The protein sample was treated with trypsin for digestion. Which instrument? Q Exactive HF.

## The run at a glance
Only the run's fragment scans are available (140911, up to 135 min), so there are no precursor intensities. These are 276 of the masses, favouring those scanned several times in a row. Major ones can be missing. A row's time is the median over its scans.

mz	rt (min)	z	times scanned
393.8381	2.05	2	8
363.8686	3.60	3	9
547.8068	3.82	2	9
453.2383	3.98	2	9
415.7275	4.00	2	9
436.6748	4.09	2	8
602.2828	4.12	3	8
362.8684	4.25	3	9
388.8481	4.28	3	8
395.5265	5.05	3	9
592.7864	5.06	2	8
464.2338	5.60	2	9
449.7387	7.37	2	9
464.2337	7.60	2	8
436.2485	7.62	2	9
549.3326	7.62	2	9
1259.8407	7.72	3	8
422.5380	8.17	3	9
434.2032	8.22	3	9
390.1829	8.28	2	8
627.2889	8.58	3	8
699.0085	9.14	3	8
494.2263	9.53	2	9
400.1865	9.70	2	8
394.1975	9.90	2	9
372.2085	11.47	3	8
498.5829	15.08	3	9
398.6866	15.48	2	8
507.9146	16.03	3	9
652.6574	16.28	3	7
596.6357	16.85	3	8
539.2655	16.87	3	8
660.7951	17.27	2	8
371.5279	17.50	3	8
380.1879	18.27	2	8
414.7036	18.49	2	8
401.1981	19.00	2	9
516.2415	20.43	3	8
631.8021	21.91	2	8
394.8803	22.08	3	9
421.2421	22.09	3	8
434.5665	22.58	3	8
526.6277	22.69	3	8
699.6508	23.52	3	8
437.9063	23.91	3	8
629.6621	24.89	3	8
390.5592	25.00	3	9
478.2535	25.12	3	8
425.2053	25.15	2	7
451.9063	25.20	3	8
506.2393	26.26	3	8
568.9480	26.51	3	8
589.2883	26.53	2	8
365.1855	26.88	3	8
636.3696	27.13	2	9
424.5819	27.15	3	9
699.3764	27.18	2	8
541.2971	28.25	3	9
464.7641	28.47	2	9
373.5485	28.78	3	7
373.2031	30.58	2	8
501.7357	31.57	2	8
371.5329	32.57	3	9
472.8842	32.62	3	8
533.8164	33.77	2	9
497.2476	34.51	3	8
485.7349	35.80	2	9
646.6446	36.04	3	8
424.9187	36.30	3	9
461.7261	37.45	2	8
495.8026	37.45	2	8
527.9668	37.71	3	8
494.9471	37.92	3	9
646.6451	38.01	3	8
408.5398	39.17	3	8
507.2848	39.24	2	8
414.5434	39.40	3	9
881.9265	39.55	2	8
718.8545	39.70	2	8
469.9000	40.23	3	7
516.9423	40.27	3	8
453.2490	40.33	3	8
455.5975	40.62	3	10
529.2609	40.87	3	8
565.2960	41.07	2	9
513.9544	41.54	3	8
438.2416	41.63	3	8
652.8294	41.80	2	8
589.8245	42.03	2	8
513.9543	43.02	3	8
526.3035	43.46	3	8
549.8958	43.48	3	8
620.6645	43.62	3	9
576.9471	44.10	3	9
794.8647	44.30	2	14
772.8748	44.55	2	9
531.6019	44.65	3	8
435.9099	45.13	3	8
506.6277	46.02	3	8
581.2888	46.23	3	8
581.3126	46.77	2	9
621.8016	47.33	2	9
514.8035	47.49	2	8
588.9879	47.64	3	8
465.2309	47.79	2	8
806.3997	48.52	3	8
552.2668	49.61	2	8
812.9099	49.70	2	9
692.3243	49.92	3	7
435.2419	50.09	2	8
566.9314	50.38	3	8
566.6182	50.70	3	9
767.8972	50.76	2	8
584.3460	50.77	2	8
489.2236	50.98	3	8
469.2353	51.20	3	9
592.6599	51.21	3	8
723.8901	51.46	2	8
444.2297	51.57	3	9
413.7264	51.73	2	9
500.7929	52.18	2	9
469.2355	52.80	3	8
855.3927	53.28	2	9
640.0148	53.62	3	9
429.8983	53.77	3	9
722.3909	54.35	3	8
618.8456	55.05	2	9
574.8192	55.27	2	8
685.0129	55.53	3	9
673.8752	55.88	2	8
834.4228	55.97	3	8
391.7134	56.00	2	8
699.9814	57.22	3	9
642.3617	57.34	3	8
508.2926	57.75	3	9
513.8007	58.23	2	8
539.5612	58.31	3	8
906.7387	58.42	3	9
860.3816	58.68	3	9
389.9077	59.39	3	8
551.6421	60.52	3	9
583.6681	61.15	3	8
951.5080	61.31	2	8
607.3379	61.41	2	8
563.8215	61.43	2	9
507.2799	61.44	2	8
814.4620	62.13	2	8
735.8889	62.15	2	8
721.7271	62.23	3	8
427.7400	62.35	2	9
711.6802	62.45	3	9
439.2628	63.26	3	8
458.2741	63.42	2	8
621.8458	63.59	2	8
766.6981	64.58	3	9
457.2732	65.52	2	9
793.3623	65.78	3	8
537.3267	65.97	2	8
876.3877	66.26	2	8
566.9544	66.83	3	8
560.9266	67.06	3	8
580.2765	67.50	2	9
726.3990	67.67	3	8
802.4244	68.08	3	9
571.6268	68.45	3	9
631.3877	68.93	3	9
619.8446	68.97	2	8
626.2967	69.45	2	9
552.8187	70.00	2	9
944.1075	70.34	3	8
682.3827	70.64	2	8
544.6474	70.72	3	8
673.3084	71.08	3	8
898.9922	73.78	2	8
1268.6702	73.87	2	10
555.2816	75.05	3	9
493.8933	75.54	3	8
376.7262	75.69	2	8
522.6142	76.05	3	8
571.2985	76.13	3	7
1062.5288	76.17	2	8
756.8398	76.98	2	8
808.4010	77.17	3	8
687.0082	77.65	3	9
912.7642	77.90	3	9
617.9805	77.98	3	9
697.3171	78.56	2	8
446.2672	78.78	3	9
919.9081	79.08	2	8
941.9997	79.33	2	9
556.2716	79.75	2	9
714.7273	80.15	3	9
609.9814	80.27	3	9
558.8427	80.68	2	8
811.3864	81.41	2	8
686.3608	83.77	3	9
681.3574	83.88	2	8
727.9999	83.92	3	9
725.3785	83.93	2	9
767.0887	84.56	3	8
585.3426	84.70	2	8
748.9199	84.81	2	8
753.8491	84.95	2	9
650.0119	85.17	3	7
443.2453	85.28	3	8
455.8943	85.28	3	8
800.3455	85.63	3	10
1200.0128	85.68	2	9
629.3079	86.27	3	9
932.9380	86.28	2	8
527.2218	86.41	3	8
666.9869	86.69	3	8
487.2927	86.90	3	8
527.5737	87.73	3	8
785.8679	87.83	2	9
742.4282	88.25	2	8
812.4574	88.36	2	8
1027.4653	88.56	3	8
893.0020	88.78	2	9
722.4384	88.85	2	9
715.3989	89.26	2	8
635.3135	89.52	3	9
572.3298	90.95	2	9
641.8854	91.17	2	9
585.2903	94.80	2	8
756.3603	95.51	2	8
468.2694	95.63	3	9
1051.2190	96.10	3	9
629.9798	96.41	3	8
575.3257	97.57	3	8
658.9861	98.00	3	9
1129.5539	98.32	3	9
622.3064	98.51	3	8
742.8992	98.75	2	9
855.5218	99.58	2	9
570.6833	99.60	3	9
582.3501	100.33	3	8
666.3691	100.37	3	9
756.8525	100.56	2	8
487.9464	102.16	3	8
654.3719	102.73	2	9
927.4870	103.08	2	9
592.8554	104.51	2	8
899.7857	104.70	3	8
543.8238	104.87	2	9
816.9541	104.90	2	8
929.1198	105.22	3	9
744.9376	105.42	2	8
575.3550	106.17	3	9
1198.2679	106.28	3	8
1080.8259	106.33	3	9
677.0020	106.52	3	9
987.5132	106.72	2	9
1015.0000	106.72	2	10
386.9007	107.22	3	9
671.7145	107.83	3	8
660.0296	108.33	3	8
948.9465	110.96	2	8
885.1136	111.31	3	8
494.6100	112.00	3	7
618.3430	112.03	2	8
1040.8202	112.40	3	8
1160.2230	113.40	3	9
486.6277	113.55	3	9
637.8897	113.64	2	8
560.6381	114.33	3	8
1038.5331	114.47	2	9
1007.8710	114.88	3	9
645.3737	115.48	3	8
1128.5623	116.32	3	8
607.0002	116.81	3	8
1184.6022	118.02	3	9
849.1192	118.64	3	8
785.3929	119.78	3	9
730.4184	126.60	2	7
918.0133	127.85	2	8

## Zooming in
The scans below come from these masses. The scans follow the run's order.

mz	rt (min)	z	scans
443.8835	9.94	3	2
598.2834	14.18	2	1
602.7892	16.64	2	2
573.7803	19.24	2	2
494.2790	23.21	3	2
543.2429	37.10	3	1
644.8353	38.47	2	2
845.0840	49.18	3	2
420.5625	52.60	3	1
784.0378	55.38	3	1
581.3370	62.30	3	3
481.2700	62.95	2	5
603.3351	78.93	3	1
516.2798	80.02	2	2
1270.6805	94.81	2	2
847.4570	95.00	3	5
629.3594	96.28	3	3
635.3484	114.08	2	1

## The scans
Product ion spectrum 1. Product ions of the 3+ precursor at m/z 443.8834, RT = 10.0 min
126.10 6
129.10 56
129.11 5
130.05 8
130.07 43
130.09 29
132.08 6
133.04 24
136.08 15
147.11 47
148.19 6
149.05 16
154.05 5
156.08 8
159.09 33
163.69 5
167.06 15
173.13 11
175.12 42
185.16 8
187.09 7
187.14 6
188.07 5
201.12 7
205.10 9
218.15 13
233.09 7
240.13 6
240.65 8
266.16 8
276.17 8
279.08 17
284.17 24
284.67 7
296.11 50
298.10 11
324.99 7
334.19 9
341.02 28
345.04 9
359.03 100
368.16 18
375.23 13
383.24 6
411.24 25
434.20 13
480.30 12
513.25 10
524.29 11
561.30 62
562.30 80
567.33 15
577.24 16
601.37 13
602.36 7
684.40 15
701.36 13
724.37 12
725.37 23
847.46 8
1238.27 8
Best match: SGRM[+15.9949]EWSPVHK (prob. 0.95)
Fragment matches: y(1)-H2O (129.10), y(1)-NH3 (130.09), y(1) (147.11), immonium W (159.09), y(4)++ (240.65), y(2) (284.17), y(3) (383.24), y(4) (480.30), y(5) (567.33), b(5) (577.24)

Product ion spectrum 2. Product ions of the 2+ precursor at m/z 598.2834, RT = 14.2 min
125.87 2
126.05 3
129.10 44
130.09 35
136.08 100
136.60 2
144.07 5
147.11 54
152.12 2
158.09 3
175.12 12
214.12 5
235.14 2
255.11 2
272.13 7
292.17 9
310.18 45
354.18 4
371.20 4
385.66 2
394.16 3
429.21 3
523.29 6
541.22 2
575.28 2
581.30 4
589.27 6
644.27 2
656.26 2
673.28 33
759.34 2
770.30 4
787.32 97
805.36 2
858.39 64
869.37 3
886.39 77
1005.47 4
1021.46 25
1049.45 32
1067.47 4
Best match: [+42.0106]-TEREDNVYK (prob. 0.99)
Fragment matches: y(1)-H2O (129.10), y(1)-NH3 (130.09), immonium Y (136.08), b(1) (144.07), y(1) (147.11), internal NV (214.12), y(2)-H2O (292.17), y(2) (310.18), b(6)++ (394.16), b(3) (429.21), y(4) (523.29), b(4)-NH3 (541.22), p-H2O++ (589.27), b(5) (673.28), b(6)-NH3 (770.30), b(6) (787.32), a(7) (858.39), b(7) (886.39), a(8) (1021.46), b(8) (1049.45)

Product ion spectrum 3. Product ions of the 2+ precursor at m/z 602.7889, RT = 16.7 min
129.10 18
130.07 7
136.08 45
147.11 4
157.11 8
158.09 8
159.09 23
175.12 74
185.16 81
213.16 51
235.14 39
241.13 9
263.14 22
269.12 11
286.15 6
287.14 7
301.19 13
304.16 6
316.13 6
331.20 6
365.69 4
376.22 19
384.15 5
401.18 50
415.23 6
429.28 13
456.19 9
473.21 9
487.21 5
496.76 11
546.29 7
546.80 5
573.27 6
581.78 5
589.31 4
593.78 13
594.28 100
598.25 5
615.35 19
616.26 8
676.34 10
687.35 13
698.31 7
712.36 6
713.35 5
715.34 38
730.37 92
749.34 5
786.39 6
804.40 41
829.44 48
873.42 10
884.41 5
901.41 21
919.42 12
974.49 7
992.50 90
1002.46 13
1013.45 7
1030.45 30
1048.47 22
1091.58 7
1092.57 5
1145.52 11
Best match: REDQSVWER (prob. 0.99)
Fragment matches: y(1)-H2O (157.11), y(1)-NH3 (158.09), immonium W (159.09), y(1) (175.12), b(2)-NH3 (269.12), b(2) (286.15), y(2)-NH3 (287.14), y(2) (304.16), internal WE (316.13), b(3)-NH3 (384.15), b(3) (401.18), y(3)-NH3 (473.21), y(4) (589.31), p-H2O++ (593.78), p-NH3++ (594.28), b(5)-H2O (598.25), b(5) (616.26), y(5) (676.34), a(6) (687.35), b(6)-NH3 (698.31), b(6) (715.34), y(6)-H2O (786.39), y(6) (804.40), a(7) (873.42), b(7) (901.41), y(7) (919.42), a(8) (1002.46), b(8)-NH3 (1013.45), b(8) (1030.45), y(8) (1048.47)

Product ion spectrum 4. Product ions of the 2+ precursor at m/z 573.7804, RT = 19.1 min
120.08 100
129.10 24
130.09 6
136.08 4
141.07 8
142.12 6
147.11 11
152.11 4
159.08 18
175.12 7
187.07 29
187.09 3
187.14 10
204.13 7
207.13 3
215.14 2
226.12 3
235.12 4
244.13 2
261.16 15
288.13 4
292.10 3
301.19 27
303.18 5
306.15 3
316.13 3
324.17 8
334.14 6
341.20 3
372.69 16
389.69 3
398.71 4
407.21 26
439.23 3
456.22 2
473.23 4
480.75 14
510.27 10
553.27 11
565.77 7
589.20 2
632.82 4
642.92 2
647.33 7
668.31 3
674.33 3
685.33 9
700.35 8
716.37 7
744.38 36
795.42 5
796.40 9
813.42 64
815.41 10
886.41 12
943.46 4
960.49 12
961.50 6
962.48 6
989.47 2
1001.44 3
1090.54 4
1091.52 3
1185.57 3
Best match: GEFPSRPDNK (prob. 0.99)
Fragment matches: immonium F (120.08), y(1)-H2O (129.10), y(1)-NH3 (130.09), y(1) (147.11), a(2) (159.08), b(2) (187.07), y(2)-NH3 (244.13), y(2) (261.16), b(3)-H2O (316.13), b(3) (334.14), y(7)++ (407.21), internal SRPD (456.22), y(4) (473.23), y(8)++ (480.75), internal PSRPD (553.27), b(6) (674.33), y(6) (716.37), y(7)-NH3 (796.40), y(7) (813.42), b(8) (886.41), y(8)-NH3 (943.46), y(8) (960.49)

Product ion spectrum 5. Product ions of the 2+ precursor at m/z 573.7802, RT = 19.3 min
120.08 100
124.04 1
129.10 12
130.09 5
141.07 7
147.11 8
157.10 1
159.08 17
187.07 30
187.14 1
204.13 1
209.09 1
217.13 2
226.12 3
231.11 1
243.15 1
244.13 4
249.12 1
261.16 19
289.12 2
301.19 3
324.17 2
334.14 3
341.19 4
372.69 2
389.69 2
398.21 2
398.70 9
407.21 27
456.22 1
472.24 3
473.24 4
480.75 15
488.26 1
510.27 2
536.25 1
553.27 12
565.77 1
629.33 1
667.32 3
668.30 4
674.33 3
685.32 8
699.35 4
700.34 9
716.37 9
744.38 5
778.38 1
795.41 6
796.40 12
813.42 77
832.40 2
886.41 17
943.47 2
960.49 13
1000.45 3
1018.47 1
Same precursor as scan 4 and at about the same time. Recurring here: that scan's y(1), y(2), y(4), y(6), y(7), y(7)++, y(8) and y(8)++.
Best match: GEFPSRPDNK (prob. 0.99)
Fragment matches: immonium F (120.08), y(1)-H2O (129.10), y(1)-NH3 (130.09), y(1) (147.11), a(2) (159.08), b(2) (187.07), y(2)-H2O (243.15), y(2)-NH3 (244.13), y(2) (261.16), b(3) (334.14), internal PSR (341.19), y(7)-H2O++ (398.21), y(7)-NH3++ (398.70), y(7)++ (407.21), internal SRPD (456.22), y(8)-NH3++ (472.24), y(4) (473.24), y(8)++ (480.75), internal PSRPD (553.27), internal PSRPDN (667.32), b(6) (674.33), y(6)-NH3 (699.35), y(6) (716.37), y(7)-H2O (795.41), y(7)-NH3 (796.40), y(7) (813.42), b(8) (886.41), y(8)-NH3 (943.47), y(8) (960.49), b(9) (1000.45)

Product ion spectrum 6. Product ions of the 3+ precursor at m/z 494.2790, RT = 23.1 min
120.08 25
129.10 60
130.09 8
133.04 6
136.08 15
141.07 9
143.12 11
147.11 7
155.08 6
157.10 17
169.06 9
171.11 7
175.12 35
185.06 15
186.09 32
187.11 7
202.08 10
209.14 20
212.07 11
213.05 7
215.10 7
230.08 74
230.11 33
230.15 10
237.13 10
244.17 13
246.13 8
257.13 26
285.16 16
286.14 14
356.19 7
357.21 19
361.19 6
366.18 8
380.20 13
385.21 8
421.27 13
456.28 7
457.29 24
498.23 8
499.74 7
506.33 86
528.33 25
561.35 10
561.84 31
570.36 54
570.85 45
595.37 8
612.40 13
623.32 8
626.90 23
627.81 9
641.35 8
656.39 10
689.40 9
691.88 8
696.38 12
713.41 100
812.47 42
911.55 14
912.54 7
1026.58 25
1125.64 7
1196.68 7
Best match: VGQAVDVVGQAGRPK (prob. 0.99)
Fragment matches: a(2) (129.10), y(1)-NH3 (130.09), y(1) (147.11), b(2) (157.10), y(2) (244.17), internal GQA (257.13), b(3) (285.16), internal AVD (286.14), b(4) (356.19), y(7)++ (357.21), internal AVDV (385.21), y(9)++ (456.28), y(4) (457.29), y(5) (528.33), y(6) (656.39), y(7)-NH3 (696.38), y(7) (713.41), y(8) (812.47), y(9) (911.55), y(10) (1026.58), y(11) (1125.64), y(12) (1196.68)

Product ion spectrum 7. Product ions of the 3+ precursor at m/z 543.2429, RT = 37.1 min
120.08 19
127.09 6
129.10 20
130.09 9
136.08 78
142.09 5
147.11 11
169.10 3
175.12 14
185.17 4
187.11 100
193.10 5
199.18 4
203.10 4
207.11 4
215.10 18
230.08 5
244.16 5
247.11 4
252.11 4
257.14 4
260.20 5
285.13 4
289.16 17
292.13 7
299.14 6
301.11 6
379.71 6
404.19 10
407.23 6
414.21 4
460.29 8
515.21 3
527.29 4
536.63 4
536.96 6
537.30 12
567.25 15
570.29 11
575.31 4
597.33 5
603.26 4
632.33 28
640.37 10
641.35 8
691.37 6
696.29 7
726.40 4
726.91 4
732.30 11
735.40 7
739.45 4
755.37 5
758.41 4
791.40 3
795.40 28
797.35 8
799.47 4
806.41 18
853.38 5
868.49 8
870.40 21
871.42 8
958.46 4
Best match: FFHNGEVTEYDGGR (prob. 0.99)
Fragment matches: immonium F (120.08), immonium Y (136.08), y(1) (175.12), internal DGG (230.08), y(3) (289.16), internal NGE (301.11), y(4) (404.19), y(5) (567.25), b(5) (603.26), y(6) (696.29), b(6) (732.30), y(7) (797.35)
Likely co-fragmented peptide: DVDNAYM[+15.9949]IK, 2+, precursor 542.75. Ions: y(1) (147.11), b(2) (215.10), y(2) (260.20), y(3) (407.23), b(5) (515.21), y(4) (570.29), y(6) (755.37), y(7) (870.40)

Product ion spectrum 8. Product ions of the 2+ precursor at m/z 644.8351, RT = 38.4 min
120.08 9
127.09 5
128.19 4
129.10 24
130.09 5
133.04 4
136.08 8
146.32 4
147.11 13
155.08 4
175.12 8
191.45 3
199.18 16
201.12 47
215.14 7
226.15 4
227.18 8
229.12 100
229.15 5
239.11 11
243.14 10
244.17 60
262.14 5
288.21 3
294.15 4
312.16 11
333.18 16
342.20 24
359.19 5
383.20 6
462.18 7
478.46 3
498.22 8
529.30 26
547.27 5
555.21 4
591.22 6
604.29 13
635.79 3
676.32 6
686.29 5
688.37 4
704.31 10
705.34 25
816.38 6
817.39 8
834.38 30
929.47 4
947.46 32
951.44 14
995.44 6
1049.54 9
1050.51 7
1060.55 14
Best match: no confident match

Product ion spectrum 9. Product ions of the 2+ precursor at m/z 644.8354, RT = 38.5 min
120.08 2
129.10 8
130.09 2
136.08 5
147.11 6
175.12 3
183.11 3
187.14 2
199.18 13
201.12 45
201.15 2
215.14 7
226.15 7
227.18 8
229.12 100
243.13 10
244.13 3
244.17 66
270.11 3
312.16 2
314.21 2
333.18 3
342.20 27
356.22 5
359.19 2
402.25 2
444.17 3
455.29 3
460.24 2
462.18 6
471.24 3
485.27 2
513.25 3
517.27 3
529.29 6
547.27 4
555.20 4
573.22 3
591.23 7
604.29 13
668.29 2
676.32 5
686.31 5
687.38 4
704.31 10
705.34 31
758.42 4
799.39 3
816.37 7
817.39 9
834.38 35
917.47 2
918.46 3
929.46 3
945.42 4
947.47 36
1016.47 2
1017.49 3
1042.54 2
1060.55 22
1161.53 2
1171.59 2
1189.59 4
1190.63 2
Best match: no confident match

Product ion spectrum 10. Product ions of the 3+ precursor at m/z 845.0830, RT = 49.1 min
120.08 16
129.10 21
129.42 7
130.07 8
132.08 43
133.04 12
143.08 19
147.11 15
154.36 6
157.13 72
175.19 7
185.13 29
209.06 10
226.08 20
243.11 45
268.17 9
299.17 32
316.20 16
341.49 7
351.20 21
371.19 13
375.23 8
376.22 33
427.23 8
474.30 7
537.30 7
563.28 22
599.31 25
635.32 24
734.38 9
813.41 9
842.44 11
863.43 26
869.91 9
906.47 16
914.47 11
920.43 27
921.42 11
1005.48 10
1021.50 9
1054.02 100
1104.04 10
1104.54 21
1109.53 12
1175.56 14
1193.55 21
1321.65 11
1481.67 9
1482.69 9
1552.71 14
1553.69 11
Best match: AINQPGLTSVAC[+57.0215]KGDDTAVC[+57.0215]VTQK (prob. 0.99)
Fragment matches: y(1)-H2O (129.10), immonium C(cam) (133.04), y(1) (147.11), a(2) (157.13), b(2) (185.13), internal NQ (243.11), internal PGL (268.17), b(3) (299.17), y(3) (376.22), b(4) (427.23), y(5) (635.32), y(6) (734.38), y(16)++ (869.91), y(8) (906.47), y(17)++ (920.43), y(19)++ (1005.48), y(9) (1021.50), y(20)++ (1054.02), y(21)-NH3++ (1109.53), y(11) (1193.55), y(12) (1321.65), y(13) (1481.67), y(14) (1552.71)

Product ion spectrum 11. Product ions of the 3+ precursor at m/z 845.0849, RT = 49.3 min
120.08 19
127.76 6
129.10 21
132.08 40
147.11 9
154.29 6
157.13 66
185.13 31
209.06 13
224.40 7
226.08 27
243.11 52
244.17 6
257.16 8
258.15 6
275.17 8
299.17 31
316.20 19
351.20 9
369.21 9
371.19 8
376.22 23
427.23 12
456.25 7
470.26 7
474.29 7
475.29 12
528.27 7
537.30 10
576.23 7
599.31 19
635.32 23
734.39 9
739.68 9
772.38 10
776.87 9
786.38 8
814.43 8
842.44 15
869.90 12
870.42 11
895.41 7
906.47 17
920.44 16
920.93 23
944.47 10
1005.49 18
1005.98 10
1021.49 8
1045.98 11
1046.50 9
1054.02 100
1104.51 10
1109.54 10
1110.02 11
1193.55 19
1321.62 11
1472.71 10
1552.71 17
The same precursor as scan 10 and at about the same time. Shared peaks include scan 10's y(8), y(9), y(11), y(14), y(16)++, y(17)++, y(19)++ and y(20)++.
Best match: AINQPGLTSVAC[+57.0215]KGDDTAVC[+57.0215]VTQK (prob. 0.99)
Fragment matches: y(1)-H2O (129.10), y(1) (147.11), a(2) (157.13), b(2) (185.13), internal NQ (243.11), y(2)-H2O (257.16), y(2)-NH3 (258.15), y(2) (275.17), b(3) (299.17), internal PGLT (369.21), y(3) (376.22), b(4) (427.23), internal PGLTS (456.25), y(4) (475.29), y(5) (635.32), y(6) (734.39), y(14)++ (776.87), y(16)++ (869.90), y(8) (906.47), y(17)++ (920.44), y(19)++ (1005.49), y(9) (1021.49), y(20)++ (1054.02), y(21)-NH3++ (1109.54), y(11) (1193.55), y(14) (1552.71)

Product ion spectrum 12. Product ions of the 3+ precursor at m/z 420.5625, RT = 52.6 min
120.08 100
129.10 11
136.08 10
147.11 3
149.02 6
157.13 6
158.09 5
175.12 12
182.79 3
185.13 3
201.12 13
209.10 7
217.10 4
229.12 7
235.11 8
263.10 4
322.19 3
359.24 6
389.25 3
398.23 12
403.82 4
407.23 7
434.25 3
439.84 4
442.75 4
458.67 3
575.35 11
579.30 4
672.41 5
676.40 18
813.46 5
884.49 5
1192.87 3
Best match: FDIAHTSVLTR (prob. 0.99)
Fragment matches: immonium F (120.08), internal IA-CO (157.13), y(1)-NH3 (158.09), y(1) (175.12), internal IA (185.13), internal DI-CO (201.12), internal AH (209.10), internal DI (229.12), a(2) (235.11), b(2) (263.10), internal IAH (322.19), y(3) (389.25), y(7)-H2O++ (398.23), y(7)++ (407.23), y(8)++ (442.75), y(5) (575.35), y(6) (676.40), y(7) (813.46), y(8) (884.49)

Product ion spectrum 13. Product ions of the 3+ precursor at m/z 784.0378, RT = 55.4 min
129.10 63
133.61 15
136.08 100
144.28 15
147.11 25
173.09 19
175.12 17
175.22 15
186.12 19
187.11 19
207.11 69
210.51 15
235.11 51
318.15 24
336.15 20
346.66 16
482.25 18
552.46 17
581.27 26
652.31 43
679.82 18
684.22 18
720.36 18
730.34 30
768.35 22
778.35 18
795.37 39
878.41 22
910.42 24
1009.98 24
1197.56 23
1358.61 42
Best match: not identified

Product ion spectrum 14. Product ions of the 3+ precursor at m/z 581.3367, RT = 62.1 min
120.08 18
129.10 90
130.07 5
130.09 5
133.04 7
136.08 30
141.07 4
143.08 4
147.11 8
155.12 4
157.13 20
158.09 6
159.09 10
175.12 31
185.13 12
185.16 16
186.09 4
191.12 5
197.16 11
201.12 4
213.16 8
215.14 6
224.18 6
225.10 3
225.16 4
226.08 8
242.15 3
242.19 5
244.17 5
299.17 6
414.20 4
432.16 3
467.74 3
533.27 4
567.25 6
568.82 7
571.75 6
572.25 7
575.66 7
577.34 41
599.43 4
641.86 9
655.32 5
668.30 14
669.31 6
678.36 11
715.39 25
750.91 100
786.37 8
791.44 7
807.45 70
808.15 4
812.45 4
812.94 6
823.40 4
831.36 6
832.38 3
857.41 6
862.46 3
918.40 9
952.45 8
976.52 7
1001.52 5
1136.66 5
Best match: KLAFEPGERDLVVLR (prob. 0.99)
Fragment matches: immonium F (120.08), internal LA-CO (157.13), y(1)-NH3 (158.09), y(1) (175.12), internal LA (185.13), internal LV-CO (185.16), internal LV (213.16), b(2)-H2O (224.18), b(2)-NH3 (225.16), b(2) (242.19), y(10)-NH3++ (568.82), p-NH3+++ (575.66), y(10)++ (577.34), y(5) (599.43), y(11)++ (641.86), y(12)++ (715.39), y(13)++ (750.91), y(14)++ (807.45)

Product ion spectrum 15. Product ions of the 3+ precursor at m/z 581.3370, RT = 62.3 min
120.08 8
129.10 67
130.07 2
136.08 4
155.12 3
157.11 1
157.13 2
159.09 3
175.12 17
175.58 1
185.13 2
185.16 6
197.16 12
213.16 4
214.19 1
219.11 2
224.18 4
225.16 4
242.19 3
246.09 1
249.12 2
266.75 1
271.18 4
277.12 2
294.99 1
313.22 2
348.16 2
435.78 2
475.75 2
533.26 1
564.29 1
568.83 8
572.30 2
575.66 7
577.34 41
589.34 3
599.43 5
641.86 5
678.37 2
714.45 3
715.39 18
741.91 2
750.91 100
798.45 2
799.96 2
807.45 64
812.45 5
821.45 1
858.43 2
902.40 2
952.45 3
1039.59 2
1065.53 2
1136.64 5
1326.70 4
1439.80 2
The same precursor as scan 14 and at about the same time. Shared peaks include that scan's b(2), y(1), y(5), y(10)++, y(11)++, y(12)++, y(13)++ and y(14)++.
Best match: KLAFEPGERDLVVLR (prob. 0.99)
Fragment matches: immonium F (120.08), y(1)-H2O (157.11), internal LA-CO (157.13), y(1) (175.12), internal LA (185.13), internal LV-CO (185.16), internal LV (213.16), a(2) (214.19), internal AF (219.11), b(2)-H2O (224.18), b(2)-NH3 (225.16), b(2) (242.19), internal FE-CO (249.12), y(2)-NH3 (271.18), internal FE (277.12), b(3) (313.22), y(7)++ (435.78), y(10)-NH3++ (568.83), b(10)++ (572.30), p-NH3+++ (575.66), y(10)++ (577.34), y(5) (599.43), y(11)++ (641.86), b(12)++ (678.37), y(6) (714.45), y(12)++ (715.39), y(13)-H2O++ (741.91), y(13)++ (750.91), y(14)-H2O++ (798.45), y(14)++ (807.45), y(9)-NH3 (1039.59), y(10)-NH3 (1136.64)

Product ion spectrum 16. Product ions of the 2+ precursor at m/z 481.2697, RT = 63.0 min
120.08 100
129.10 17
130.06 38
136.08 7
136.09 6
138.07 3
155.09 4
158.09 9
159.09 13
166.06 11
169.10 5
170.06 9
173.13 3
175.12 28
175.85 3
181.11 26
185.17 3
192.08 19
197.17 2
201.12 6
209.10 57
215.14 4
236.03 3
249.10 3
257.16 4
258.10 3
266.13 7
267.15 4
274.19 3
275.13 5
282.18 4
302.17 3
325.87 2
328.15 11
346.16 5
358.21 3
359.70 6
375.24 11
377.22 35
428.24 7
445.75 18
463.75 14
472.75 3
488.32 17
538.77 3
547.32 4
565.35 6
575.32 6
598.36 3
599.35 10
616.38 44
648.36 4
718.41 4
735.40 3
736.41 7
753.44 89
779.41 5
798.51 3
Best match: AHHQLTVR (prob. 0.99)
Fragment matches: y(1)-NH3 (158.09), internal TV-CO (173.13), y(1) (175.12), a(2) (181.11), internal TV (201.12), b(2) (209.10), internal LT (215.14), y(2)-NH3 (257.16), internal HQ (266.13), y(2) (274.19), internal HH (275.13), b(3)-H2O (328.15), b(3) (346.16), y(3)-NH3 (358.21), y(3) (375.24), y(6)++ (377.22), y(7)++ (445.75), y(4) (488.32), y(5)-H2O (598.36), y(5)-NH3 (599.35), y(5) (616.38), y(6)-NH3 (736.41), y(6) (753.44)

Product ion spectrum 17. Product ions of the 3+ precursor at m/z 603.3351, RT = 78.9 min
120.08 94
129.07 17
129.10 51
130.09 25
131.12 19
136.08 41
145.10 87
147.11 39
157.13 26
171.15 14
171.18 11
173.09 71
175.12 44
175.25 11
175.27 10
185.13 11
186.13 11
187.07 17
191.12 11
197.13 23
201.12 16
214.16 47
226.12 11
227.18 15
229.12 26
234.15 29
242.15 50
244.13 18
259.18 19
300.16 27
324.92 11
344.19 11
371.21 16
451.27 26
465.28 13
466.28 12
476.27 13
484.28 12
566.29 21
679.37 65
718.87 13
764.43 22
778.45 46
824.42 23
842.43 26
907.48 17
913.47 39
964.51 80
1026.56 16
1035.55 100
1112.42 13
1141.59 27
Best match: QLLQALDLAQTHLESK (prob. 0.99)
Fragment matches: y(1)-H2O (129.10), y(1)-NH3 (130.09), y(1) (147.11), y(3)-H2O++ (173.09), a(2) (214.16), y(2) (234.15), b(2) (242.15), internal ALD (300.16), b(4)-H2O (465.28), y(4) (476.27), y(13)-NH3++ (718.87), b(7)-H2O (764.43), y(7)-H2O (824.42), y(7) (842.43), y(8) (913.47), y(9) (1026.56), y(10) (1141.59)

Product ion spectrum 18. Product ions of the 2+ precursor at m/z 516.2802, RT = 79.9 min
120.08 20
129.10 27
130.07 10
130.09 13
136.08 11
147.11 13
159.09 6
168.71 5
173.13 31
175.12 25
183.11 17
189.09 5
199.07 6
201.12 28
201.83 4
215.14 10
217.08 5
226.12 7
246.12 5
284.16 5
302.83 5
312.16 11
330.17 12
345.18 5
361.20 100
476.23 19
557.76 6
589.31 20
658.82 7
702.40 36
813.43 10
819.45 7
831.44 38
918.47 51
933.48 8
Best match: LSELLDWR (prob. 0.99)
Fragment matches: immonium W (159.09), a(2) (173.13), y(1) (175.12), b(2)-H2O (183.11), internal SE-CO (189.09), internal SE-H2O (199.07), b(2) (201.12), internal SE (217.08), b(3)-H2O (312.16), b(3) (330.17), y(2) (361.20), y(3) (476.23), y(4) (589.31), y(5) (702.40), y(6)-H2O (813.43), y(6) (831.44), y(7) (918.47)

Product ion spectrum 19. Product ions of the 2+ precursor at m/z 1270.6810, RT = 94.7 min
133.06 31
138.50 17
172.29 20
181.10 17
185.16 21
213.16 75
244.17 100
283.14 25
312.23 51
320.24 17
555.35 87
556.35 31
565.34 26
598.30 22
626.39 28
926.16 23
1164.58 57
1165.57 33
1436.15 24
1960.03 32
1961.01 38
Best match: VLVVGNPANTNALIC[+57.0215]SQYAPTIPK (prob. 0.90)
Fragment matches: a(2) (185.16), b(2) (213.16), y(2) (244.17), b(3) (312.23), y(5) (555.35), b(6)-NH3 (565.34), y(6) (626.39), y(10) (1164.58)

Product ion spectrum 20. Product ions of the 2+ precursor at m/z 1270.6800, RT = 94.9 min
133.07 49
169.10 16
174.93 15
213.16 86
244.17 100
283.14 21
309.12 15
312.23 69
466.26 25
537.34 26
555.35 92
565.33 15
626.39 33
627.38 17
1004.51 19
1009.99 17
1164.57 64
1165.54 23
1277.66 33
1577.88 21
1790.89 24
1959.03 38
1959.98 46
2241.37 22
The same precursor as scan 19 and at about the same time. Recurring here: scan 19's b(2), b(3), y(2), y(5), y(6) and y(10).
Best match: VLVVGNPANTNALIC[+57.0215]SQYAPTIPK (prob. 0.90)
Fragment matches: internal PA (169.10), b(2) (213.16), y(2) (244.17), internal NPA (283.14), b(3) (312.23), y(5)-H2O (537.34), y(5) (555.35), b(6)-NH3 (565.33), y(6) (626.39), y(10) (1164.57), y(11) (1277.66), y(16) (1790.89), y(18) (1959.03)

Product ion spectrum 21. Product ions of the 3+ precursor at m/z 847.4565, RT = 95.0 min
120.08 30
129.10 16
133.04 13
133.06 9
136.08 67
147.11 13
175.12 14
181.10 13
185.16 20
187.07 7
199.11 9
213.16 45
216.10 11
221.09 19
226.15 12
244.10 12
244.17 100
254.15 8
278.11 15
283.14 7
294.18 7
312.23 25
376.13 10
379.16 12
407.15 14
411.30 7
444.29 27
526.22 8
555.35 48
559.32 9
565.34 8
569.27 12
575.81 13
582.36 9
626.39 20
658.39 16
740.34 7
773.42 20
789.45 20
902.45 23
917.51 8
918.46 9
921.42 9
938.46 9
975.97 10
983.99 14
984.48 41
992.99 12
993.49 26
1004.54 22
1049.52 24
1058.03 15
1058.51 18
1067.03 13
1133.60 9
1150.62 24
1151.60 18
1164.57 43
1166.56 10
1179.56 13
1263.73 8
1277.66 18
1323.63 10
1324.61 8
The same neutral mass as scan 19, in a different charge state and at about the same time. Shared peaks include scan 19's b(2), b(3), y(2), y(5), y(6) and y(10).
Best match: VLVVGNPANTNALIC[+57.0215]SQYAPTIPK (prob. 0.99)
Fragment matches: y(1)-H2O (129.10), immonium C(cam) (133.04), immonium Y (136.08), y(1) (147.11), internal PT-H2O (181.10), a(2) (185.16), internal PT (199.11), b(2) (213.16), internal NT (216.10), y(2)-H2O (226.15), y(2) (244.17), internal NPA (283.14), b(3) (312.23), internal C[+57.0215]SQ (376.13), internal SQY (379.16), b(4) (411.30), y(5) (555.35), b(6)-NH3 (565.34), internal PANTNA (569.27), b(6) (582.36), y(6) (626.39), y(7) (789.45), y(8) (917.51), y(9) (1004.54), b(12)-NH3 (1133.60), b(12) (1150.62), y(10) (1164.57), y(11) (1277.66)

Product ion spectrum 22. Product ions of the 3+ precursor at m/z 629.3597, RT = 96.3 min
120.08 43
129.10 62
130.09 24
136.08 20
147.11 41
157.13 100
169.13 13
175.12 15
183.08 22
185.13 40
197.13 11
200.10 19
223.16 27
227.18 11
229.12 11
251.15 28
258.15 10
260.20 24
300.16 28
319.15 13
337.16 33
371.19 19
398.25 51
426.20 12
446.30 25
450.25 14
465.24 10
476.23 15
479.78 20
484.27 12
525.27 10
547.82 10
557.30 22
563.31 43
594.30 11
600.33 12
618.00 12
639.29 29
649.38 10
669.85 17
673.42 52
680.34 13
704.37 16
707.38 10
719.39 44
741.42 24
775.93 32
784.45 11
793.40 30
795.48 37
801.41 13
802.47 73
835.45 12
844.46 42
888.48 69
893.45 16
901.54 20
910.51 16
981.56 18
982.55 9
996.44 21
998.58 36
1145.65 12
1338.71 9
Best match: ALDALKEFPVDGALSVLK (prob. 0.99)
Fragment matches: immonium F (120.08), y(1)-H2O (129.10), y(1)-NH3 (130.09), y(1) (147.11), a(2) (157.13), b(2) (185.13), y(2) (260.20), b(3) (300.16), b(4) (371.19), y(4) (446.30), b(5) (484.27), b(7) (741.42), y(8)-H2O (784.45), y(8) (802.47), b(8) (888.48), y(9) (901.54), y(10)-NH3 (981.56), y(10) (998.58), y(11) (1145.65)

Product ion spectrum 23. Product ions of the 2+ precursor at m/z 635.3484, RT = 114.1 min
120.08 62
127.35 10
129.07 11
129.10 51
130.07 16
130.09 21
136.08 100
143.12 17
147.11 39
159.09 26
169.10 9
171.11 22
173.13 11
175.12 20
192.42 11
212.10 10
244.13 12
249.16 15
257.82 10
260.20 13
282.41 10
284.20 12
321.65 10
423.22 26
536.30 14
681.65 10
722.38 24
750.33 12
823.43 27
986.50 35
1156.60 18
Best match: LGIYTWLFEK (prob. 0.99)
Fragment matches: immonium F (120.08), y(1)-H2O (129.10), y(1)-NH3 (130.09), immonium Y (136.08), a(2) (143.12), y(1) (147.11), immonium W (159.09), b(2) (171.11), b(3) (284.20), y(3) (423.22), y(4) (536.30), y(5) (722.38), y(6) (823.43), y(7) (986.50), y(9) (1156.60)

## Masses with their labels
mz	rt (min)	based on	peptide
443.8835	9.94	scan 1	SGRM[+15.9949]EWSPVHK
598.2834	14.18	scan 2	[+42.0106]-TEREDNVYK
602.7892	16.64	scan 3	REDQSVWER
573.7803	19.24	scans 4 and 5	GEFPSRPDNK
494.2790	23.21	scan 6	VGQAVDVVGQAGRPK
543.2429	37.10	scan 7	FFHNGEVTEYDGGR
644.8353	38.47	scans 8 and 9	unlabelled
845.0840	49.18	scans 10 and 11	AINQPGLTSVAC[+57.0215]KGDDTAVC[+57.0215]VTQK
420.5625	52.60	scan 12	FDIAHTSVLTR
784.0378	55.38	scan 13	unlabelled
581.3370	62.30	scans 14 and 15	KLAFEPGERDLVVLR
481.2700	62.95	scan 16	AHHQLTVR
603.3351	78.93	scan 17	QLLQALDLAQTHLESK
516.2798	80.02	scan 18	LSELLDWR
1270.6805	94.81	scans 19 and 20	VLVVGNPANTNALIC[+57.0215]SQYAPTIPK
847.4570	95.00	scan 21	VLVVGNPANTNALIC[+57.0215]SQYAPTIPK
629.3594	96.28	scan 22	ALDALKEFPVDGALSVLK
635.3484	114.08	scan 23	LGIYTWLFEK